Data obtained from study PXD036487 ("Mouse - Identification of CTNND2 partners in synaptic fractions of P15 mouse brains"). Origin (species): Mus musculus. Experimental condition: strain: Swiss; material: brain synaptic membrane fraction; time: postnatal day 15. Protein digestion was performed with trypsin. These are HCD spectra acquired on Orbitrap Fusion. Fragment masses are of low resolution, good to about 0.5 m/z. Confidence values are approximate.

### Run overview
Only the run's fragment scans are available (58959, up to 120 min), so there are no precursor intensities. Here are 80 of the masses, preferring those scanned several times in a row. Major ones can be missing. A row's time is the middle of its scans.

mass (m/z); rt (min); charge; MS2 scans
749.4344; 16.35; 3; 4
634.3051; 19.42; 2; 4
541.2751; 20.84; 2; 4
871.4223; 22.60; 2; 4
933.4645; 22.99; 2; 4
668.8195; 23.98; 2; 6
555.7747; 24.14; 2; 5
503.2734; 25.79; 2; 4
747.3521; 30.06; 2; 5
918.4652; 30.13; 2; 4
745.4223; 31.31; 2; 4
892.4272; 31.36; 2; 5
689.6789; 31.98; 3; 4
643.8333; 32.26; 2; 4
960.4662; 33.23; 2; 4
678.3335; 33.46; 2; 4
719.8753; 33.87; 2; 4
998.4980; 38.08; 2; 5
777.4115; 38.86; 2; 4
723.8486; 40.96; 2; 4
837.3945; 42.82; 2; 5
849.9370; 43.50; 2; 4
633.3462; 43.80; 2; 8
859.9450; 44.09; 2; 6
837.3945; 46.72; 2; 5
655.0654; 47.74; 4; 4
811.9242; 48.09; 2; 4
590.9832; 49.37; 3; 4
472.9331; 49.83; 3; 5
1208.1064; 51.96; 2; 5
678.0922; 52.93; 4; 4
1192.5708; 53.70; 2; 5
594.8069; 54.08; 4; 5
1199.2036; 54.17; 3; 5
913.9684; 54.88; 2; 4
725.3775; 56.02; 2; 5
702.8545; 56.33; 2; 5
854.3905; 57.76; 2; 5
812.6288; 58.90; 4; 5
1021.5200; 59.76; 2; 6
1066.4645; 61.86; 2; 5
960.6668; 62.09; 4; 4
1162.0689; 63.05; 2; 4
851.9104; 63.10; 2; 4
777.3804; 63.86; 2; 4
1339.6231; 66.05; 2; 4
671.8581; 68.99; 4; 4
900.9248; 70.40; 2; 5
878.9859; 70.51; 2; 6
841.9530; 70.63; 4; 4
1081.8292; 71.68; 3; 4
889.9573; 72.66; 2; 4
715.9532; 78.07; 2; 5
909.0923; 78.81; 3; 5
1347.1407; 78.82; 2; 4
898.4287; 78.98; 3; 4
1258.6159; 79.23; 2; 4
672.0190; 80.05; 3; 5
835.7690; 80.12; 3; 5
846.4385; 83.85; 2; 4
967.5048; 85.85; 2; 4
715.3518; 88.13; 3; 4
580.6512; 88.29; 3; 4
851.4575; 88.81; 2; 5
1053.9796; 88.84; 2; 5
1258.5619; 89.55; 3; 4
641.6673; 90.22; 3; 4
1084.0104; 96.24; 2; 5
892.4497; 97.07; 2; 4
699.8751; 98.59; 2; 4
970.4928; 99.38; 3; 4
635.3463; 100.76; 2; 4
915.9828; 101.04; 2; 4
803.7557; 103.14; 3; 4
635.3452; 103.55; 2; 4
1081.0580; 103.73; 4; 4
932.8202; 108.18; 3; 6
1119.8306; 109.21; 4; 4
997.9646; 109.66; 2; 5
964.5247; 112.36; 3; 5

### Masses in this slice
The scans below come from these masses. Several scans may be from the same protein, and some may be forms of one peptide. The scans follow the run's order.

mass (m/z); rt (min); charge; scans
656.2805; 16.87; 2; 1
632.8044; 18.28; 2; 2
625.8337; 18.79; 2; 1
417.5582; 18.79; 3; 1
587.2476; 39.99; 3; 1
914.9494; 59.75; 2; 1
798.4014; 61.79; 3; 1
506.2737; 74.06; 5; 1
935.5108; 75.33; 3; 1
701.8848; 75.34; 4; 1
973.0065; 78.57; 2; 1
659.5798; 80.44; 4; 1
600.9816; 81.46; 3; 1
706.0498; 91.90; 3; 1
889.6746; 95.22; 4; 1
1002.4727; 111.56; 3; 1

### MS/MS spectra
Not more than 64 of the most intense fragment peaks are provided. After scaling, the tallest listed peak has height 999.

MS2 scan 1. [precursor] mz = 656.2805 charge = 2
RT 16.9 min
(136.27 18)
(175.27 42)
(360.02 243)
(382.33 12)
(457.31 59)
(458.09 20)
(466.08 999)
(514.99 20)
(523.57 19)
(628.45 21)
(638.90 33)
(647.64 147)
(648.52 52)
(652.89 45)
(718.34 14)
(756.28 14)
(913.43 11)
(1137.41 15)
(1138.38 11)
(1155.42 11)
Peak assignments:
- y_1, 175.27
- y_5²⁺, 360.02
- y_7²⁺, 466.08
- b_9, 1137.41
- precursor-H2O²⁺, 647.64
- b_9 iso1, 1138.38
ID: YCDPDSYHRR
Conf.: 90%
Protein: Splicing factor U2AF 65 kDa subunit (U2af2, P26369)

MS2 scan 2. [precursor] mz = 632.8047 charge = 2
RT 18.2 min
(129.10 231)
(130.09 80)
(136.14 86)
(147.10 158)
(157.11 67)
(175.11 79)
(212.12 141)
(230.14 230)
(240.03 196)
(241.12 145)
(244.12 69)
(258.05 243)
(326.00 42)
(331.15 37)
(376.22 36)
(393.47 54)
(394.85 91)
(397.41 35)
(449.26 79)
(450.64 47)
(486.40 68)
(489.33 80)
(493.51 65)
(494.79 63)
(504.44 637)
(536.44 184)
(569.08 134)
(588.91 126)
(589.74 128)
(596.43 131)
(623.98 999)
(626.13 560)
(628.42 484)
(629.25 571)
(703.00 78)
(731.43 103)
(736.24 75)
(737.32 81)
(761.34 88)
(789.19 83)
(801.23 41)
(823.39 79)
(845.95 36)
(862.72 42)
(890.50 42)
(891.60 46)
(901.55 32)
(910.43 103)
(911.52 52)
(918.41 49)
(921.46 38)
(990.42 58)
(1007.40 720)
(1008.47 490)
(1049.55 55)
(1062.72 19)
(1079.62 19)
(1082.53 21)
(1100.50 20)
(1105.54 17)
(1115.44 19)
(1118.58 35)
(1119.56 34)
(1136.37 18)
Peak assignments:
- y_1, 147.10
- y_4, 449.26
- y_5, 536.44
- y_7, 736.24
- y_8, 823.39
- y_9, 910.43
- y_10, 1007.40
- y_10²⁺, 504.44
- y_11²⁺, 569.08
- b_2, 258.05
- y_1-H2O, 129.10
- y_2-NH3, 244.12
- y_3-NH3, 331.15
- y_10-NH3, 990.42
- b_2-H2O, 240.03
- b_11-H2O, 1100.50
- a_2, 230.14
- precursor-H2O²⁺, 623.98
- y_9 iso1, 911.52
- y_10 iso1, 1008.47
ID: QEPSSSLSTSNK
Conf.: 99%
Protein: Tyrosine-protein phosphatase non-receptor type 13 (Ptpn13, Q64512)

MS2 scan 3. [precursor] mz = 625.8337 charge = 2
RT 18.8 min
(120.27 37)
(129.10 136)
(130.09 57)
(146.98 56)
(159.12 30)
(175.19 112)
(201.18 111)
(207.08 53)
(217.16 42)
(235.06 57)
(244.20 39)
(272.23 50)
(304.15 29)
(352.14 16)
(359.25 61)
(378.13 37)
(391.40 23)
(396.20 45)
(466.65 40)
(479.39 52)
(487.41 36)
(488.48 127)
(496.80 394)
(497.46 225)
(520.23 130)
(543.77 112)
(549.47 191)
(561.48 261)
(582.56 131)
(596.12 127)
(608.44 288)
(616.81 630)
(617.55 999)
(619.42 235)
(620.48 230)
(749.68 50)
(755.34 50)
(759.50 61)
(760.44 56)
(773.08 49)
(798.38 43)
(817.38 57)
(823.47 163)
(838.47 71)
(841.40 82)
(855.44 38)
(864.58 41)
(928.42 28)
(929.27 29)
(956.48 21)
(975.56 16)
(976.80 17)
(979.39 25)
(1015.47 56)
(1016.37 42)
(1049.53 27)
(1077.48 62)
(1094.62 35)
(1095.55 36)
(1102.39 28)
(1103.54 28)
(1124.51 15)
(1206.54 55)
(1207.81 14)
Peak assignments:
- y_1, 175.19
- y_2, 272.23
- y_3, 359.25
- y_7, 798.38
- y_8, 855.44
- y_9²⁺, 496.80
- y_10²⁺, 561.48
- b_3, 396.20
- b_9, 979.39
- y_8-NH3, 838.47
- y_9-NH3, 975.56
- b_3-H2O, 378.13
- precursor-H2O²⁺, 616.81
ID: EEHGGLIRSPR
Conf.: 99%
Protein: Splicing factor U2AF 65 kDa subunit (U2af2, P26369)

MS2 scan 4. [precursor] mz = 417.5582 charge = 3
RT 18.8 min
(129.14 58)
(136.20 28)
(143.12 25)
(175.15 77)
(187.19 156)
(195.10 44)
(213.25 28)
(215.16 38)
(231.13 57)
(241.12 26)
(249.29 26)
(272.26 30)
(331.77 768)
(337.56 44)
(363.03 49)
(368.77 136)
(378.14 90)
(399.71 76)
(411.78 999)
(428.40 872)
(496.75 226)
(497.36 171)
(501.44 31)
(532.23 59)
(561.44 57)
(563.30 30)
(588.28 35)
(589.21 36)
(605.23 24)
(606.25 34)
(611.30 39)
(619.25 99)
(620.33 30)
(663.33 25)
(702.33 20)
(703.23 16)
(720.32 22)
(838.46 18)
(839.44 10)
The same neutral mass as scan 3, at another charge and at about the same time. The peaks in common include scan 3's y_1, y_2, y_9²⁺ and y_10²⁺.
Peak assignments:
- y_1, 175.15
- y_2, 272.26
- y_7²⁺, 399.71
- y_8²⁺, 428.40
- y_9²⁺, 496.75
- y_9³⁺, 331.77
- y_10²⁺, 561.44
- b_7²⁺, 368.77
- b_2-H2O, 241.12
- b_3-H2O, 378.14
- b_6-H2O, 605.23
- a_2, 231.13
- precursor-H2O³⁺, 411.78
ID: EEHGGLIRSPR
Conf.: 99%
Protein: Splicing factor U2AF 65 kDa subunit (U2af2, P26369)

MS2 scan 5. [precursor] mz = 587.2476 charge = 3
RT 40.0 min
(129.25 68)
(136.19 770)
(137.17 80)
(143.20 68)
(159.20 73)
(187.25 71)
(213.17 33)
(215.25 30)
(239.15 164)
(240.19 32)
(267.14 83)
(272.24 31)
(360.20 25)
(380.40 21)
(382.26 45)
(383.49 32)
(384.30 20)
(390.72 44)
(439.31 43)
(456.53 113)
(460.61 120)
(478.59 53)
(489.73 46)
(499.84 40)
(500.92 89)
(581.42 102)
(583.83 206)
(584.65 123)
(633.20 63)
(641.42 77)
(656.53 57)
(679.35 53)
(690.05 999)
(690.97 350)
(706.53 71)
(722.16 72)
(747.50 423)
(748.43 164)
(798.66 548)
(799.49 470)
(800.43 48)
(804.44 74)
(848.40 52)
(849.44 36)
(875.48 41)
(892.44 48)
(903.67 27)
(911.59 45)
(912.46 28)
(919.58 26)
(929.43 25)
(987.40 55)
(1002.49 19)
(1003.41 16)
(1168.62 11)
Peak assignments:
- y_8²⁺, 583.83
- y_9²⁺, 641.42
- y_10²⁺, 690.05
- y_10³⁺, 460.61
- y_11²⁺, 747.50
- y_12²⁺, 798.66
- b_2, 267.14
- b_3, 382.26
- a_2, 239.15
- precursor-H2O³⁺, 581.42
- immonium Y, 136.19
- immonium W, 159.20
ID: YCDPDSYHRRDFW
Conf.: 80%
Other contenders: another sequence or form (20%)
Protein: Splicing factor U2AF 65 kDa subunit (U2af2, P26369), if the peptide is right

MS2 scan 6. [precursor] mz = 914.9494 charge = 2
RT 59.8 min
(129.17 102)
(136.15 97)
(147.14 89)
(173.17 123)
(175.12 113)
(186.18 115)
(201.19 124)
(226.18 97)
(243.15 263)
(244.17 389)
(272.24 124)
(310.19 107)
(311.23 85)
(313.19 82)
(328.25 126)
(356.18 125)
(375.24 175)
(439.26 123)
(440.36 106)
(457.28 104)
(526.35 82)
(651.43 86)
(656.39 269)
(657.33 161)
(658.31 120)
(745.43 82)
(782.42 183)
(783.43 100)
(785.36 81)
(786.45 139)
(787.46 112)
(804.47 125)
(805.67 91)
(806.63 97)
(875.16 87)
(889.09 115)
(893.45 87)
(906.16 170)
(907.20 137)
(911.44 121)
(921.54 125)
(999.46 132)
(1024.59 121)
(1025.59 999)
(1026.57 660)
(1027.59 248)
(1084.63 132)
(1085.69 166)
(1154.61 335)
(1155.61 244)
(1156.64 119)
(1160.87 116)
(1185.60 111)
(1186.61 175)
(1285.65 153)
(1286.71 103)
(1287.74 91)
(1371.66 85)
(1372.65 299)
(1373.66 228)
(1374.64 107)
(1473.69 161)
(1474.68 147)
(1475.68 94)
Peak assignments:
- y_1, 147.14
- y_2, 244.17
- y_3, 375.24
- y_6, 656.39
- y_10, 1025.59
- y_11, 1154.61
- y_12, 1285.65
- y_13, 1372.65
- y_14, 1473.69
- b_2, 186.18
- b_3, 243.15
- b_4, 356.18
- b_5, 457.28
- b_8, 804.47
- y_1-H2O, 129.17
- y_9-NH3, 911.44
- b_5-H2O, 439.26
- b_6-H2O, 526.35
- b_8-H2O, 786.45
- a_4, 328.25
- y_2-H2O or b_3-NH3, 226.18
- precursor-H2O²⁺, 906.16
- y_10 iso1, 1026.57
- y_11 iso1, 1155.61
- y_12 iso1, 1286.71
- y_13 iso1, 1373.66
- y_14 iso1, 1474.68
ID: ANGLTSMEPSGQPALMPK
Conf.: 99%
Protein: Tyrosine-protein phosphatase non-receptor type 13 (Ptpn13, Q64512)

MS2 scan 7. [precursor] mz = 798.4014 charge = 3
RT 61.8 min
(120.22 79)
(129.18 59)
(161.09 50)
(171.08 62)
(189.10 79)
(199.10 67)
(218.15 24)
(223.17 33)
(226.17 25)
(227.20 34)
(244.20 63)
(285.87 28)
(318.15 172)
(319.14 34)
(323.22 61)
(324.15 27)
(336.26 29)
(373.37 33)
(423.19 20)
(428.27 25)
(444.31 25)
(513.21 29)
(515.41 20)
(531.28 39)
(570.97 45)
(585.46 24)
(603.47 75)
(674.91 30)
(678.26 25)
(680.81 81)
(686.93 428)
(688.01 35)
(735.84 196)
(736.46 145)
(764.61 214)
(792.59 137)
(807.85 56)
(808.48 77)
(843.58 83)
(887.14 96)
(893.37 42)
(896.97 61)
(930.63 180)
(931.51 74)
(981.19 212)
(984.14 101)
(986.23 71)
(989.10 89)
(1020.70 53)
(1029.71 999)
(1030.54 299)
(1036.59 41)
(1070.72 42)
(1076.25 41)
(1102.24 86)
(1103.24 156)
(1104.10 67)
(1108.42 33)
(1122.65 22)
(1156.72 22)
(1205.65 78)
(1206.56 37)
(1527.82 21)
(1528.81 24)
Peak assignments:
- y_2, 218.15
- y_10, 1108.42
- y_11, 1205.65
- y_14, 1527.82
- y_14²⁺, 764.61
- y_15²⁺, 807.85
- y_16²⁺, 843.58
- y_17²⁺, 887.14
- y_18²⁺, 930.63
- y_19²⁺, 981.19
- y_20²⁺, 1029.71
- y_20³⁺, 686.93
- y_21²⁺, 1103.24
- y_21³⁺, 735.84
- b_2, 189.10
- b_3, 336.26
- y_1-H2O, 129.18
- y_20-H2O³⁺, 680.81
- b_2-H2O, 171.08
- b_3-H2O, 318.15
- a_2, 161.09
- precursor-H2O³⁺, 792.59
- immonium F, 120.22
- y_11 iso1, 1206.56
- y_14 iso1, 1528.81
ID: TSFPTSSASPPKPGDTFEVELAK
Conf.: 99%
Protein: Tyrosine-protein phosphatase non-receptor type 13 (Ptpn13, Q64512)

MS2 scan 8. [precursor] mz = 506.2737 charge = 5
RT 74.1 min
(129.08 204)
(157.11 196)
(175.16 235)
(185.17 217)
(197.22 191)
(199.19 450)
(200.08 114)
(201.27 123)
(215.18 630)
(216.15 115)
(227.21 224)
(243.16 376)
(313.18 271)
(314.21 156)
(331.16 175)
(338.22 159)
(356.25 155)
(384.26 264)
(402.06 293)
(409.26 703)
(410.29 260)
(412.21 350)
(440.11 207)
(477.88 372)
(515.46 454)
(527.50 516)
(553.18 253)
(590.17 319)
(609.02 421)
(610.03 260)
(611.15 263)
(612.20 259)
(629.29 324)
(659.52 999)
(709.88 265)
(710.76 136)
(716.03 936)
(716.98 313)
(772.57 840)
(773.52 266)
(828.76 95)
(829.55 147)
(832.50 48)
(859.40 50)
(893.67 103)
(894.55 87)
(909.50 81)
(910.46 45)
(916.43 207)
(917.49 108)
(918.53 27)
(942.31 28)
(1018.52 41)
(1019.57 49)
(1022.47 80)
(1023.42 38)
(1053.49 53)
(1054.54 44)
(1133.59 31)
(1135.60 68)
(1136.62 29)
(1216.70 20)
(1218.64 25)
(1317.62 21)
Peak assignments:
- y_1, 175.16
- y_3, 409.26
- y_7, 859.40
- y_8, 916.43
- y_9, 1053.49
- y_9²⁺, 527.50
- y_10, 1216.70
- y_10²⁺, 609.02
- y_11, 1317.62
- y_11²⁺, 659.52
- y_11³⁺, 440.11
- y_12²⁺, 716.03
- y_12³⁺, 477.88
- y_13³⁺, 515.46
- y_14³⁺, 553.18
- y_15²⁺, 893.67
- b_3, 331.16
- b_6, 629.29
- b_2-H2O, 199.19
- b_3-H2O, 313.18
- b_4-H2O, 412.21
- y_6 or y_13²⁺, 772.57
- y_3 iso1, 410.29
- y_8 iso1, 917.49
- y_9 iso1, 1054.54
ID: ESNVQALEILLTYHGSHLLPHR
Conf.: 99%
Protein: Neuroblastoma amplified sequence (Nbas, E9Q411)

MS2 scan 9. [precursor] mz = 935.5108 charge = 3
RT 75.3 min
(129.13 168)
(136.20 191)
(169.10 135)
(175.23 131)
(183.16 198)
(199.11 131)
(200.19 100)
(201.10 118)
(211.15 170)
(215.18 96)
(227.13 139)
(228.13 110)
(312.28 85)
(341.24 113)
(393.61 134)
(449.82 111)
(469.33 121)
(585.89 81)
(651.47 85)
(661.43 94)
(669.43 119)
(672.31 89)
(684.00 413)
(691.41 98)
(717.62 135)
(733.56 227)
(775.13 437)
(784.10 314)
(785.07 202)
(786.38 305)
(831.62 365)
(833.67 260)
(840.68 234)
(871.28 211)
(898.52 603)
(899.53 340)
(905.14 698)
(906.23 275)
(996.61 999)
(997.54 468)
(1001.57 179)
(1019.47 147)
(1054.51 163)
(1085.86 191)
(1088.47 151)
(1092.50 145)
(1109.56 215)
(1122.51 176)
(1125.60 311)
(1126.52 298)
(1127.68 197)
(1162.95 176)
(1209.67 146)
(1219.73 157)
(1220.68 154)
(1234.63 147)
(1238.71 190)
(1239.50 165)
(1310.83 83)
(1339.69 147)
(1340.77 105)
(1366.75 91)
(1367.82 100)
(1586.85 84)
Peak assignments:
- y_7, 786.38
- y_8, 899.53
- y_9, 996.61
- y_10, 1125.60
- y_11, 1238.71
- y_12, 1339.69
- b_5, 672.31
- b_7, 898.52
- b_7²⁺, 449.82
- b_11, 1366.75
- b_11²⁺, 684.00
- b_12²⁺, 733.56
- b_13²⁺, 784.10
- b_14²⁺, 840.68
- b_15²⁺, 905.14
- y_1-H2O, 129.13
- y_2-NH3, 201.10
- y_12-H2O²⁺, 661.43
- b_10-H2O, 1219.73
- b_13-H2O²⁺, 775.13
- b_14-H2O²⁺, 831.62
- a_10, 1209.67
- y_9 iso1, 997.54
- y_12 iso1, 1340.77
ID: YRSQHIIPLEEVTLEPLPETLQAK
Conf.: 90%
Protein: Pleckstrin homology domain-containing family F member 1 (Plekhf1, Q3TB82)

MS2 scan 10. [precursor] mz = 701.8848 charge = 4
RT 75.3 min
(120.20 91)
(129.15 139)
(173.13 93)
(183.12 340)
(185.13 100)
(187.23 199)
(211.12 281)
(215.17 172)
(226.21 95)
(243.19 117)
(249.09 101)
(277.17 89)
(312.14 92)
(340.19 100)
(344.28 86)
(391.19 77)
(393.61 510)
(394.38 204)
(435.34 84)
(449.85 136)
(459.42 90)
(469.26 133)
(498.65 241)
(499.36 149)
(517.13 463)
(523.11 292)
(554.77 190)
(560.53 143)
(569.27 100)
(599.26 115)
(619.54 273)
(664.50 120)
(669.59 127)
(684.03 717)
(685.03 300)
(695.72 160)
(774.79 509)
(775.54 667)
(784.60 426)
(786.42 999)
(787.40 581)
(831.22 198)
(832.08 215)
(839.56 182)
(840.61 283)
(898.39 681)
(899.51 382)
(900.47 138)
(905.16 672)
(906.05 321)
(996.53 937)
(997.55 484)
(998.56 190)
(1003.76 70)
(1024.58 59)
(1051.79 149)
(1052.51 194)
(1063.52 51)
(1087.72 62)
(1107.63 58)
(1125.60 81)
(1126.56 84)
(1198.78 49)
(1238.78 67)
Same neutral mass as scan 9, in a different charge state and at about the same time. The peaks in common include scan 9's b_7²⁺, b_11²⁺, b_14²⁺, b_15²⁺, y_7, y_9, y_10 and y_11.
Peak assignments:
- y_4, 459.42
- y_7, 786.42
- y_9, 996.53
- y_10, 1125.60
- y_11, 1238.78
- y_14²⁺, 784.60
- b_7, 898.39
- b_7²⁺, 449.85
- b_10²⁺, 619.54
- b_11²⁺, 684.03
- b_13³⁺, 523.11
- b_14²⁺, 840.61
- b_15²⁺, 905.16
- y_1-H2O, 129.15
- y_10-H2O, 1107.63
- b_6²⁺ or y_7²⁺, 393.61
- b_8²⁺ or y_9²⁺, 498.65
- b_4-H2O or b_13-H2O³⁺, 517.13
- b_9²⁺ or b_14-H2O³⁺, 554.77
- y_7 iso1, 787.40
- y_9 iso1, 997.55
ID: YRSQHIIPLEEVTLEPLPETLQAK
Conf.: 99%
Protein: Pleckstrin homology domain-containing family F member 1 (Plekhf1, Q3TB82)

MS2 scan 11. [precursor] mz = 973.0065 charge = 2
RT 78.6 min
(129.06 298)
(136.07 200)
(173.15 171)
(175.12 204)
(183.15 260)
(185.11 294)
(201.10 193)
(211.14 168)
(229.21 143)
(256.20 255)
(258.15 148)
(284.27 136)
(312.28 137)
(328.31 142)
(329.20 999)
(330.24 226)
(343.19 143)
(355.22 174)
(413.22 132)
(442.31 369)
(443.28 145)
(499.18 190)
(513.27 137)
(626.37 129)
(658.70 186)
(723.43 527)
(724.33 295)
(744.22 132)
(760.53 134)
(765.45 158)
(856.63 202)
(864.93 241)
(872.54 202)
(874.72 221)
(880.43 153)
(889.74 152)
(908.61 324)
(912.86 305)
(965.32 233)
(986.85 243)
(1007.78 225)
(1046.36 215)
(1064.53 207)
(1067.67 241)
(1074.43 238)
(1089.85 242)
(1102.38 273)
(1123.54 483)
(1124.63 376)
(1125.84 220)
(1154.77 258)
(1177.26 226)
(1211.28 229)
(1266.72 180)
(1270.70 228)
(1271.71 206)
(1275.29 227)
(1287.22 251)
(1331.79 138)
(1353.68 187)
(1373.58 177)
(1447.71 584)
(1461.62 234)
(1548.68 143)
Peak assignments:
- y_1, 175.12
- y_3, 329.20
- y_4, 442.31
- y_5, 513.27
- y_6, 626.37
- y_7, 723.43
- y_9, 908.61
- y_12, 1123.54
- y_13, 1270.70
- y_14, 1373.58
- y_18²⁺, 880.43
- b_2, 185.11
- b_3, 256.20
- b_4, 355.22
- y_4 iso1, 443.28
- y_7 iso1, 724.33
- y_12 iso1, 1124.63
- y_13 iso1, 1271.71
ID: IAAVESCFGASGQPLALPGR at M+1
Conf.: 99%
Protein: Pleckstrin homology domain-containing family F member 1 (Plekhf1, Q3TB82)

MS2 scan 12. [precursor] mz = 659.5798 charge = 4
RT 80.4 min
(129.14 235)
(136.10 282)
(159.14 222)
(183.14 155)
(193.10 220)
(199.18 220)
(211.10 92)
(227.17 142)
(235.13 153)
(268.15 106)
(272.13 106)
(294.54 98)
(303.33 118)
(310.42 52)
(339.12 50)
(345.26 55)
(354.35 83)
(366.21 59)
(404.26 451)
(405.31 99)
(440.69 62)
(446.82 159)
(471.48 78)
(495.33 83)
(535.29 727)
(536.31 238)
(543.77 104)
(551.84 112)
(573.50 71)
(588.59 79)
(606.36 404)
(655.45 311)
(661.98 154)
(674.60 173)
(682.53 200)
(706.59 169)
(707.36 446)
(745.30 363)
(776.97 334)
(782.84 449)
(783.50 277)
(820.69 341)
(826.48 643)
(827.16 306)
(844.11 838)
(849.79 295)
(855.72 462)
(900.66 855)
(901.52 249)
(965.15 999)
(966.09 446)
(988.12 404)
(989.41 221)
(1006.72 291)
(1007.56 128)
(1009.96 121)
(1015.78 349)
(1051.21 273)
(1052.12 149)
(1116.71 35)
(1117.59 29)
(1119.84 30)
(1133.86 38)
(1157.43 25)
Peak assignments:
- y_2, 303.33
- y_3, 404.26
- y_4, 535.29
- y_4²⁺, 268.15
- y_5, 606.36
- y_6, 707.36
- y_6²⁺, 354.35
- y_19³⁺, 745.30
- y_20³⁺, 782.84
- y_21³⁺, 826.48
- y_22³⁺, 855.72
- b_2, 159.14
- b_9, 989.41
- b_9²⁺, 495.33
- b_15²⁺, 844.11
- b_16²⁺, 900.66
- b_17²⁺, 965.15
- b_18²⁺, 1015.78
- b_19²⁺, 1051.21
- b_20²⁺, 1116.71
- b_3-H2O, 272.13
- b_18-H2O²⁺, 1006.72
- b_10²⁺ or y_14-H2O³⁺, 543.77
- precursor-H2O⁴⁺, 655.45
- y_3 iso1, 405.31
- y_4 iso1, 536.31
ID: ASMLDISRDPLREMALETAMTQR
Conf.: 99%
Protein: Tyrosine-protein phosphatase non-receptor type 13 (Ptpn13, Q64512)

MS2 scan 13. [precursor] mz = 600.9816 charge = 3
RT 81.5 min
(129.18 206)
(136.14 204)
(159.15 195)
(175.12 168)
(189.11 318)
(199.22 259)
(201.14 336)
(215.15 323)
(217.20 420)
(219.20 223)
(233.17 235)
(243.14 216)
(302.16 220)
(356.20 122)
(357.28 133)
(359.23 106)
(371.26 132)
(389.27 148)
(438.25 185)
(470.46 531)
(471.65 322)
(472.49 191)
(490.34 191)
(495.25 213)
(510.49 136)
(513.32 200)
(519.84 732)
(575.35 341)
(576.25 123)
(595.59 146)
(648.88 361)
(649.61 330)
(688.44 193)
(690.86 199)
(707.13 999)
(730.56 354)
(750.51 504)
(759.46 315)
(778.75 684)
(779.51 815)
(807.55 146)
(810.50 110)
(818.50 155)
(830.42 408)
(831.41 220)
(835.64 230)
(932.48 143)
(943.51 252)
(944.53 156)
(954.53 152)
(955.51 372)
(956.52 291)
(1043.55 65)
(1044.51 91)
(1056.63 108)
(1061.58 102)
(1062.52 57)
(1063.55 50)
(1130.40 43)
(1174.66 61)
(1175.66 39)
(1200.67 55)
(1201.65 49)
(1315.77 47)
Peak assignments:
- y_4, 438.25
- y_5, 575.35
- y_6, 688.44
- y_7, 759.46
- y_8, 830.42
- y_9, 943.51
- y_10, 1056.63
- y_12, 1200.67
- y_13, 1315.77
- y_14²⁺, 707.13
- y_15²⁺, 750.51
- y_17²⁺, 835.64
- b_2, 189.11
- b_3, 302.16
- b_4, 389.27
- y_1-H2O, 129.18
- b_4-H2O or y_7-H2O²⁺, 371.26
- y_5 iso1, 576.25
- y_8 iso1, 831.41
- y_9 iso1, 944.53
- y_12 iso1, 1201.65
ID: MGLSPDGSLLAAIHFSGK
Conf.: 99%
Protein: Neuroblastoma amplified sequence (Nbas, E9Q411)

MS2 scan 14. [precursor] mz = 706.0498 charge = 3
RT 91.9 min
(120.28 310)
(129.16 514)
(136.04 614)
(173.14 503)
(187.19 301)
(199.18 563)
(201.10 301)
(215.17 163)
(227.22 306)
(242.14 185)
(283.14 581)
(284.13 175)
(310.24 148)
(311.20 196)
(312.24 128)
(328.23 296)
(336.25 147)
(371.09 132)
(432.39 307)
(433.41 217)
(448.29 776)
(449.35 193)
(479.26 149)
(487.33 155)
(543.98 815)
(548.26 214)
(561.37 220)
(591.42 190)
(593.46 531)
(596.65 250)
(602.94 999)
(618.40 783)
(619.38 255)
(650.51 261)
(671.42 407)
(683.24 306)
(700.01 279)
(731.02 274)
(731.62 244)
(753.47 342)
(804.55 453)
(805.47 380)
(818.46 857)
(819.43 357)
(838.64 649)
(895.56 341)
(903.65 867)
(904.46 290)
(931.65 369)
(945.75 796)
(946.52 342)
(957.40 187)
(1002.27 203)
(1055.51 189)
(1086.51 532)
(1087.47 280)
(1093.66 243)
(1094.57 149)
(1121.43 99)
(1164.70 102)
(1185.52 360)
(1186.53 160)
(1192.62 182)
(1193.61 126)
Peak assignments:
- y_4, 448.29
- y_5, 561.37
- y_6, 618.40
- y_8, 818.46
- y_9, 931.65
- y_14²⁺, 731.02
- b_2, 242.14
- b_9, 957.40
- b_9²⁺, 479.26
- b_10, 1086.51
- b_10²⁺, 543.98
- b_11, 1185.52
- b_11²⁺, 593.46
- y_1-H2O, 129.16
- a_3, 311.20
- immonium F, 120.28
- y_4 iso1, 449.35
- y_6 iso1, 619.38
- y_8 iso1, 819.43
- b_10 iso1, 1087.47
- b_11 iso1, 1186.53
ID: KIPCDVTEAEVISLGLPFGK
Conf.: 99%
Protein: Polypyrimidine tract-binding protein 3 (Ptbp3, Q8BHD7)

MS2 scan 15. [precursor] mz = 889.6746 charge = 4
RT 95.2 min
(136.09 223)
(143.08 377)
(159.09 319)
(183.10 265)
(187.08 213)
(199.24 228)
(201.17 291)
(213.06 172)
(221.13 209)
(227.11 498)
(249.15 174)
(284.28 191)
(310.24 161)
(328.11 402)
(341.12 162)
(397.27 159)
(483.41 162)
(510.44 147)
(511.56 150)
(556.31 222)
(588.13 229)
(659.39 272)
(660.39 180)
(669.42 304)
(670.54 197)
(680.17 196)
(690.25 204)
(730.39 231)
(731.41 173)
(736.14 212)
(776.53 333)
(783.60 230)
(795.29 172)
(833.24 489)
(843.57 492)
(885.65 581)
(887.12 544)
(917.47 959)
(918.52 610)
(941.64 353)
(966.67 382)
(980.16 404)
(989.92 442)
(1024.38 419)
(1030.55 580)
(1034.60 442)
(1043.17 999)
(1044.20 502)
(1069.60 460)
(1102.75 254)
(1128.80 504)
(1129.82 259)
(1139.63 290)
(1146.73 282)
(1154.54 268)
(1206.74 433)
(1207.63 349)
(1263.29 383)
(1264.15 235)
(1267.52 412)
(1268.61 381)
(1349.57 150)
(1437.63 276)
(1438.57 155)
Peak assignments:
- y_4, 556.31
- y_5, 669.42
- y_7, 917.47
- y_8, 1030.55
- y_12²⁺, 736.14
- y_14²⁺, 843.57
- y_20³⁺, 783.60
- y_21²⁺, 1267.52
- y_25³⁺, 989.92
- b_5, 588.13
- b_9²⁺, 511.56
- b_15²⁺, 887.12
- b_18²⁺, 1043.17
- b_21²⁺, 1206.74
- b_22²⁺, 1263.29
- a_3, 310.24
- immonium Y, 136.09
- immonium W, 159.09
- y_7 iso1, 918.52
ID: HISHLNFTAWPDHDTPSQPDDLLTFISYMR at M+1
Conf.: 85%
Other contenders: another sequence or form (15%)
Protein: Tyrosine-protein phosphatase non-receptor type 13 (Ptpn13, Q64512)

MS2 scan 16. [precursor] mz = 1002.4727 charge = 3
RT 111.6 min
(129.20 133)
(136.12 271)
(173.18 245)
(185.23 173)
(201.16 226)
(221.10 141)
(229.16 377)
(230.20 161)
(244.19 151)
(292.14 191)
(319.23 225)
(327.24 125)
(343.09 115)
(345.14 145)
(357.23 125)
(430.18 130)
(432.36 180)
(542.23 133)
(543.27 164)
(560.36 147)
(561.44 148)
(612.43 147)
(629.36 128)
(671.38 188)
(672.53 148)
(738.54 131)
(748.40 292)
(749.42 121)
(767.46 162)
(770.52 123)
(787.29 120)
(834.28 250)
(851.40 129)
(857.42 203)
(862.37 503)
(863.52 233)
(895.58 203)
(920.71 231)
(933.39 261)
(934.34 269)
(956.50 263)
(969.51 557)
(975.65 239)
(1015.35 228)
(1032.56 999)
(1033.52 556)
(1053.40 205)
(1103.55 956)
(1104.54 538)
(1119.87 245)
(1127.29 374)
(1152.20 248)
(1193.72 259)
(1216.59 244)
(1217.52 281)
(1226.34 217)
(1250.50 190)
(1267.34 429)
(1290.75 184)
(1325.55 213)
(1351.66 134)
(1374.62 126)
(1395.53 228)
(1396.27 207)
Peak assignments:
- y_3, 319.23
- y_4, 432.36
- y_5, 560.36
- y_7, 748.40
- y_8, 862.37
- y_10, 1032.56
- y_11, 1103.55
- y_12, 1216.59
- b_2, 221.10
- b_3, 292.14
- b_5, 542.23
- b_6, 671.38
- b_7, 834.28
- b_8, 933.39
- b_12, 1374.62
- b_16²⁺, 895.58
- y_1-H2O, 129.20
- y_5-NH3, 543.27
- immonium Y, 136.12
- y_7 iso1, 749.42
- y_8 iso1, 863.52
- y_10 iso1, 1033.52
- y_11 iso1, 1104.54
ID: GYAFCEYVDINVTDQAIAGLNGMQLGDK
Conf.: 99%
Protein: Splicing factor U2AF 65 kDa subunit (U2af2, P26369)

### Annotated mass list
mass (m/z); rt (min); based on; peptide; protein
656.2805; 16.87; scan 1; YCDPDSYHRR; U2af2
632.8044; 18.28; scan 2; QEPSSSLSTSNK; Ptpn13
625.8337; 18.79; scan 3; EEHGGLIRSPR; U2af2
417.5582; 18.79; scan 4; EEHGGLIRSPR; U2af2
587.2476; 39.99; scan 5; YCDPDSYHRRDFW (uncertain); U2af2, if the peptide is right
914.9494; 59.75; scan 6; ANGLTSMEPSGQPALMPK; Ptpn13
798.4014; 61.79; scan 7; TSFPTSSASPPKPGDTFEVELAK; Ptpn13
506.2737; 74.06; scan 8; ESNVQALEILLTYHGSHLLPHR; Nbas
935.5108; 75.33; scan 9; YRSQHIIPLEEVTLEPLPETLQAK; Plekhf1
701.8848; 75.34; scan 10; YRSQHIIPLEEVTLEPLPETLQAK; Plekhf1
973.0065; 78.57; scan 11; IAAVESCFGASGQPLALPGR at M+1; Plekhf1
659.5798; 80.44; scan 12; ASMLDISRDPLREMALETAMTQR; Ptpn13
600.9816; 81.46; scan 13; MGLSPDGSLLAAIHFSGK; Nbas
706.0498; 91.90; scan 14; KIPCDVTEAEVISLGLPFGK; Ptbp3
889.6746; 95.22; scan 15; HISHLNFTAWPDHDTPSQPDDLLTFISYMR at M+1; Ptpn13
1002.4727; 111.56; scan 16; GYAFCEYVDINVTDQAIAGLNGMQLGDK; U2af2

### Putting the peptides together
- Scans 1, 3, 4 and 16: 3 peptides of Splicing factor U2AF 65 kDa subunit (U2af2, P26369). These scans cover residues 71-81, 301-328 and 463-472 of its 475 residues. Scan 5 may belong here too.
- Scans 2, 6, 7, 12 and 15: 5 peptides of Tyrosine-protein phosphatase non-receptor type 13 (Ptpn13, Q64512). These scans cover residues 502-524, 1328-1362, 1961-1978 and 2334-2363 of its 2453 residues.
- Scans 8 and 13: 2 peptides of Neuroblastoma amplified sequence (Nbas, E9Q411). These scans cover residues 323-340 and 734-755 of its 2356 residues.
- Scans 9, 10 and 11: 2 peptides of Pleckstrin homology domain-containing family F member 1 (Plekhf1, Q3TB82). These scans cover residues 15-34 and 74-97 of its 279 residues.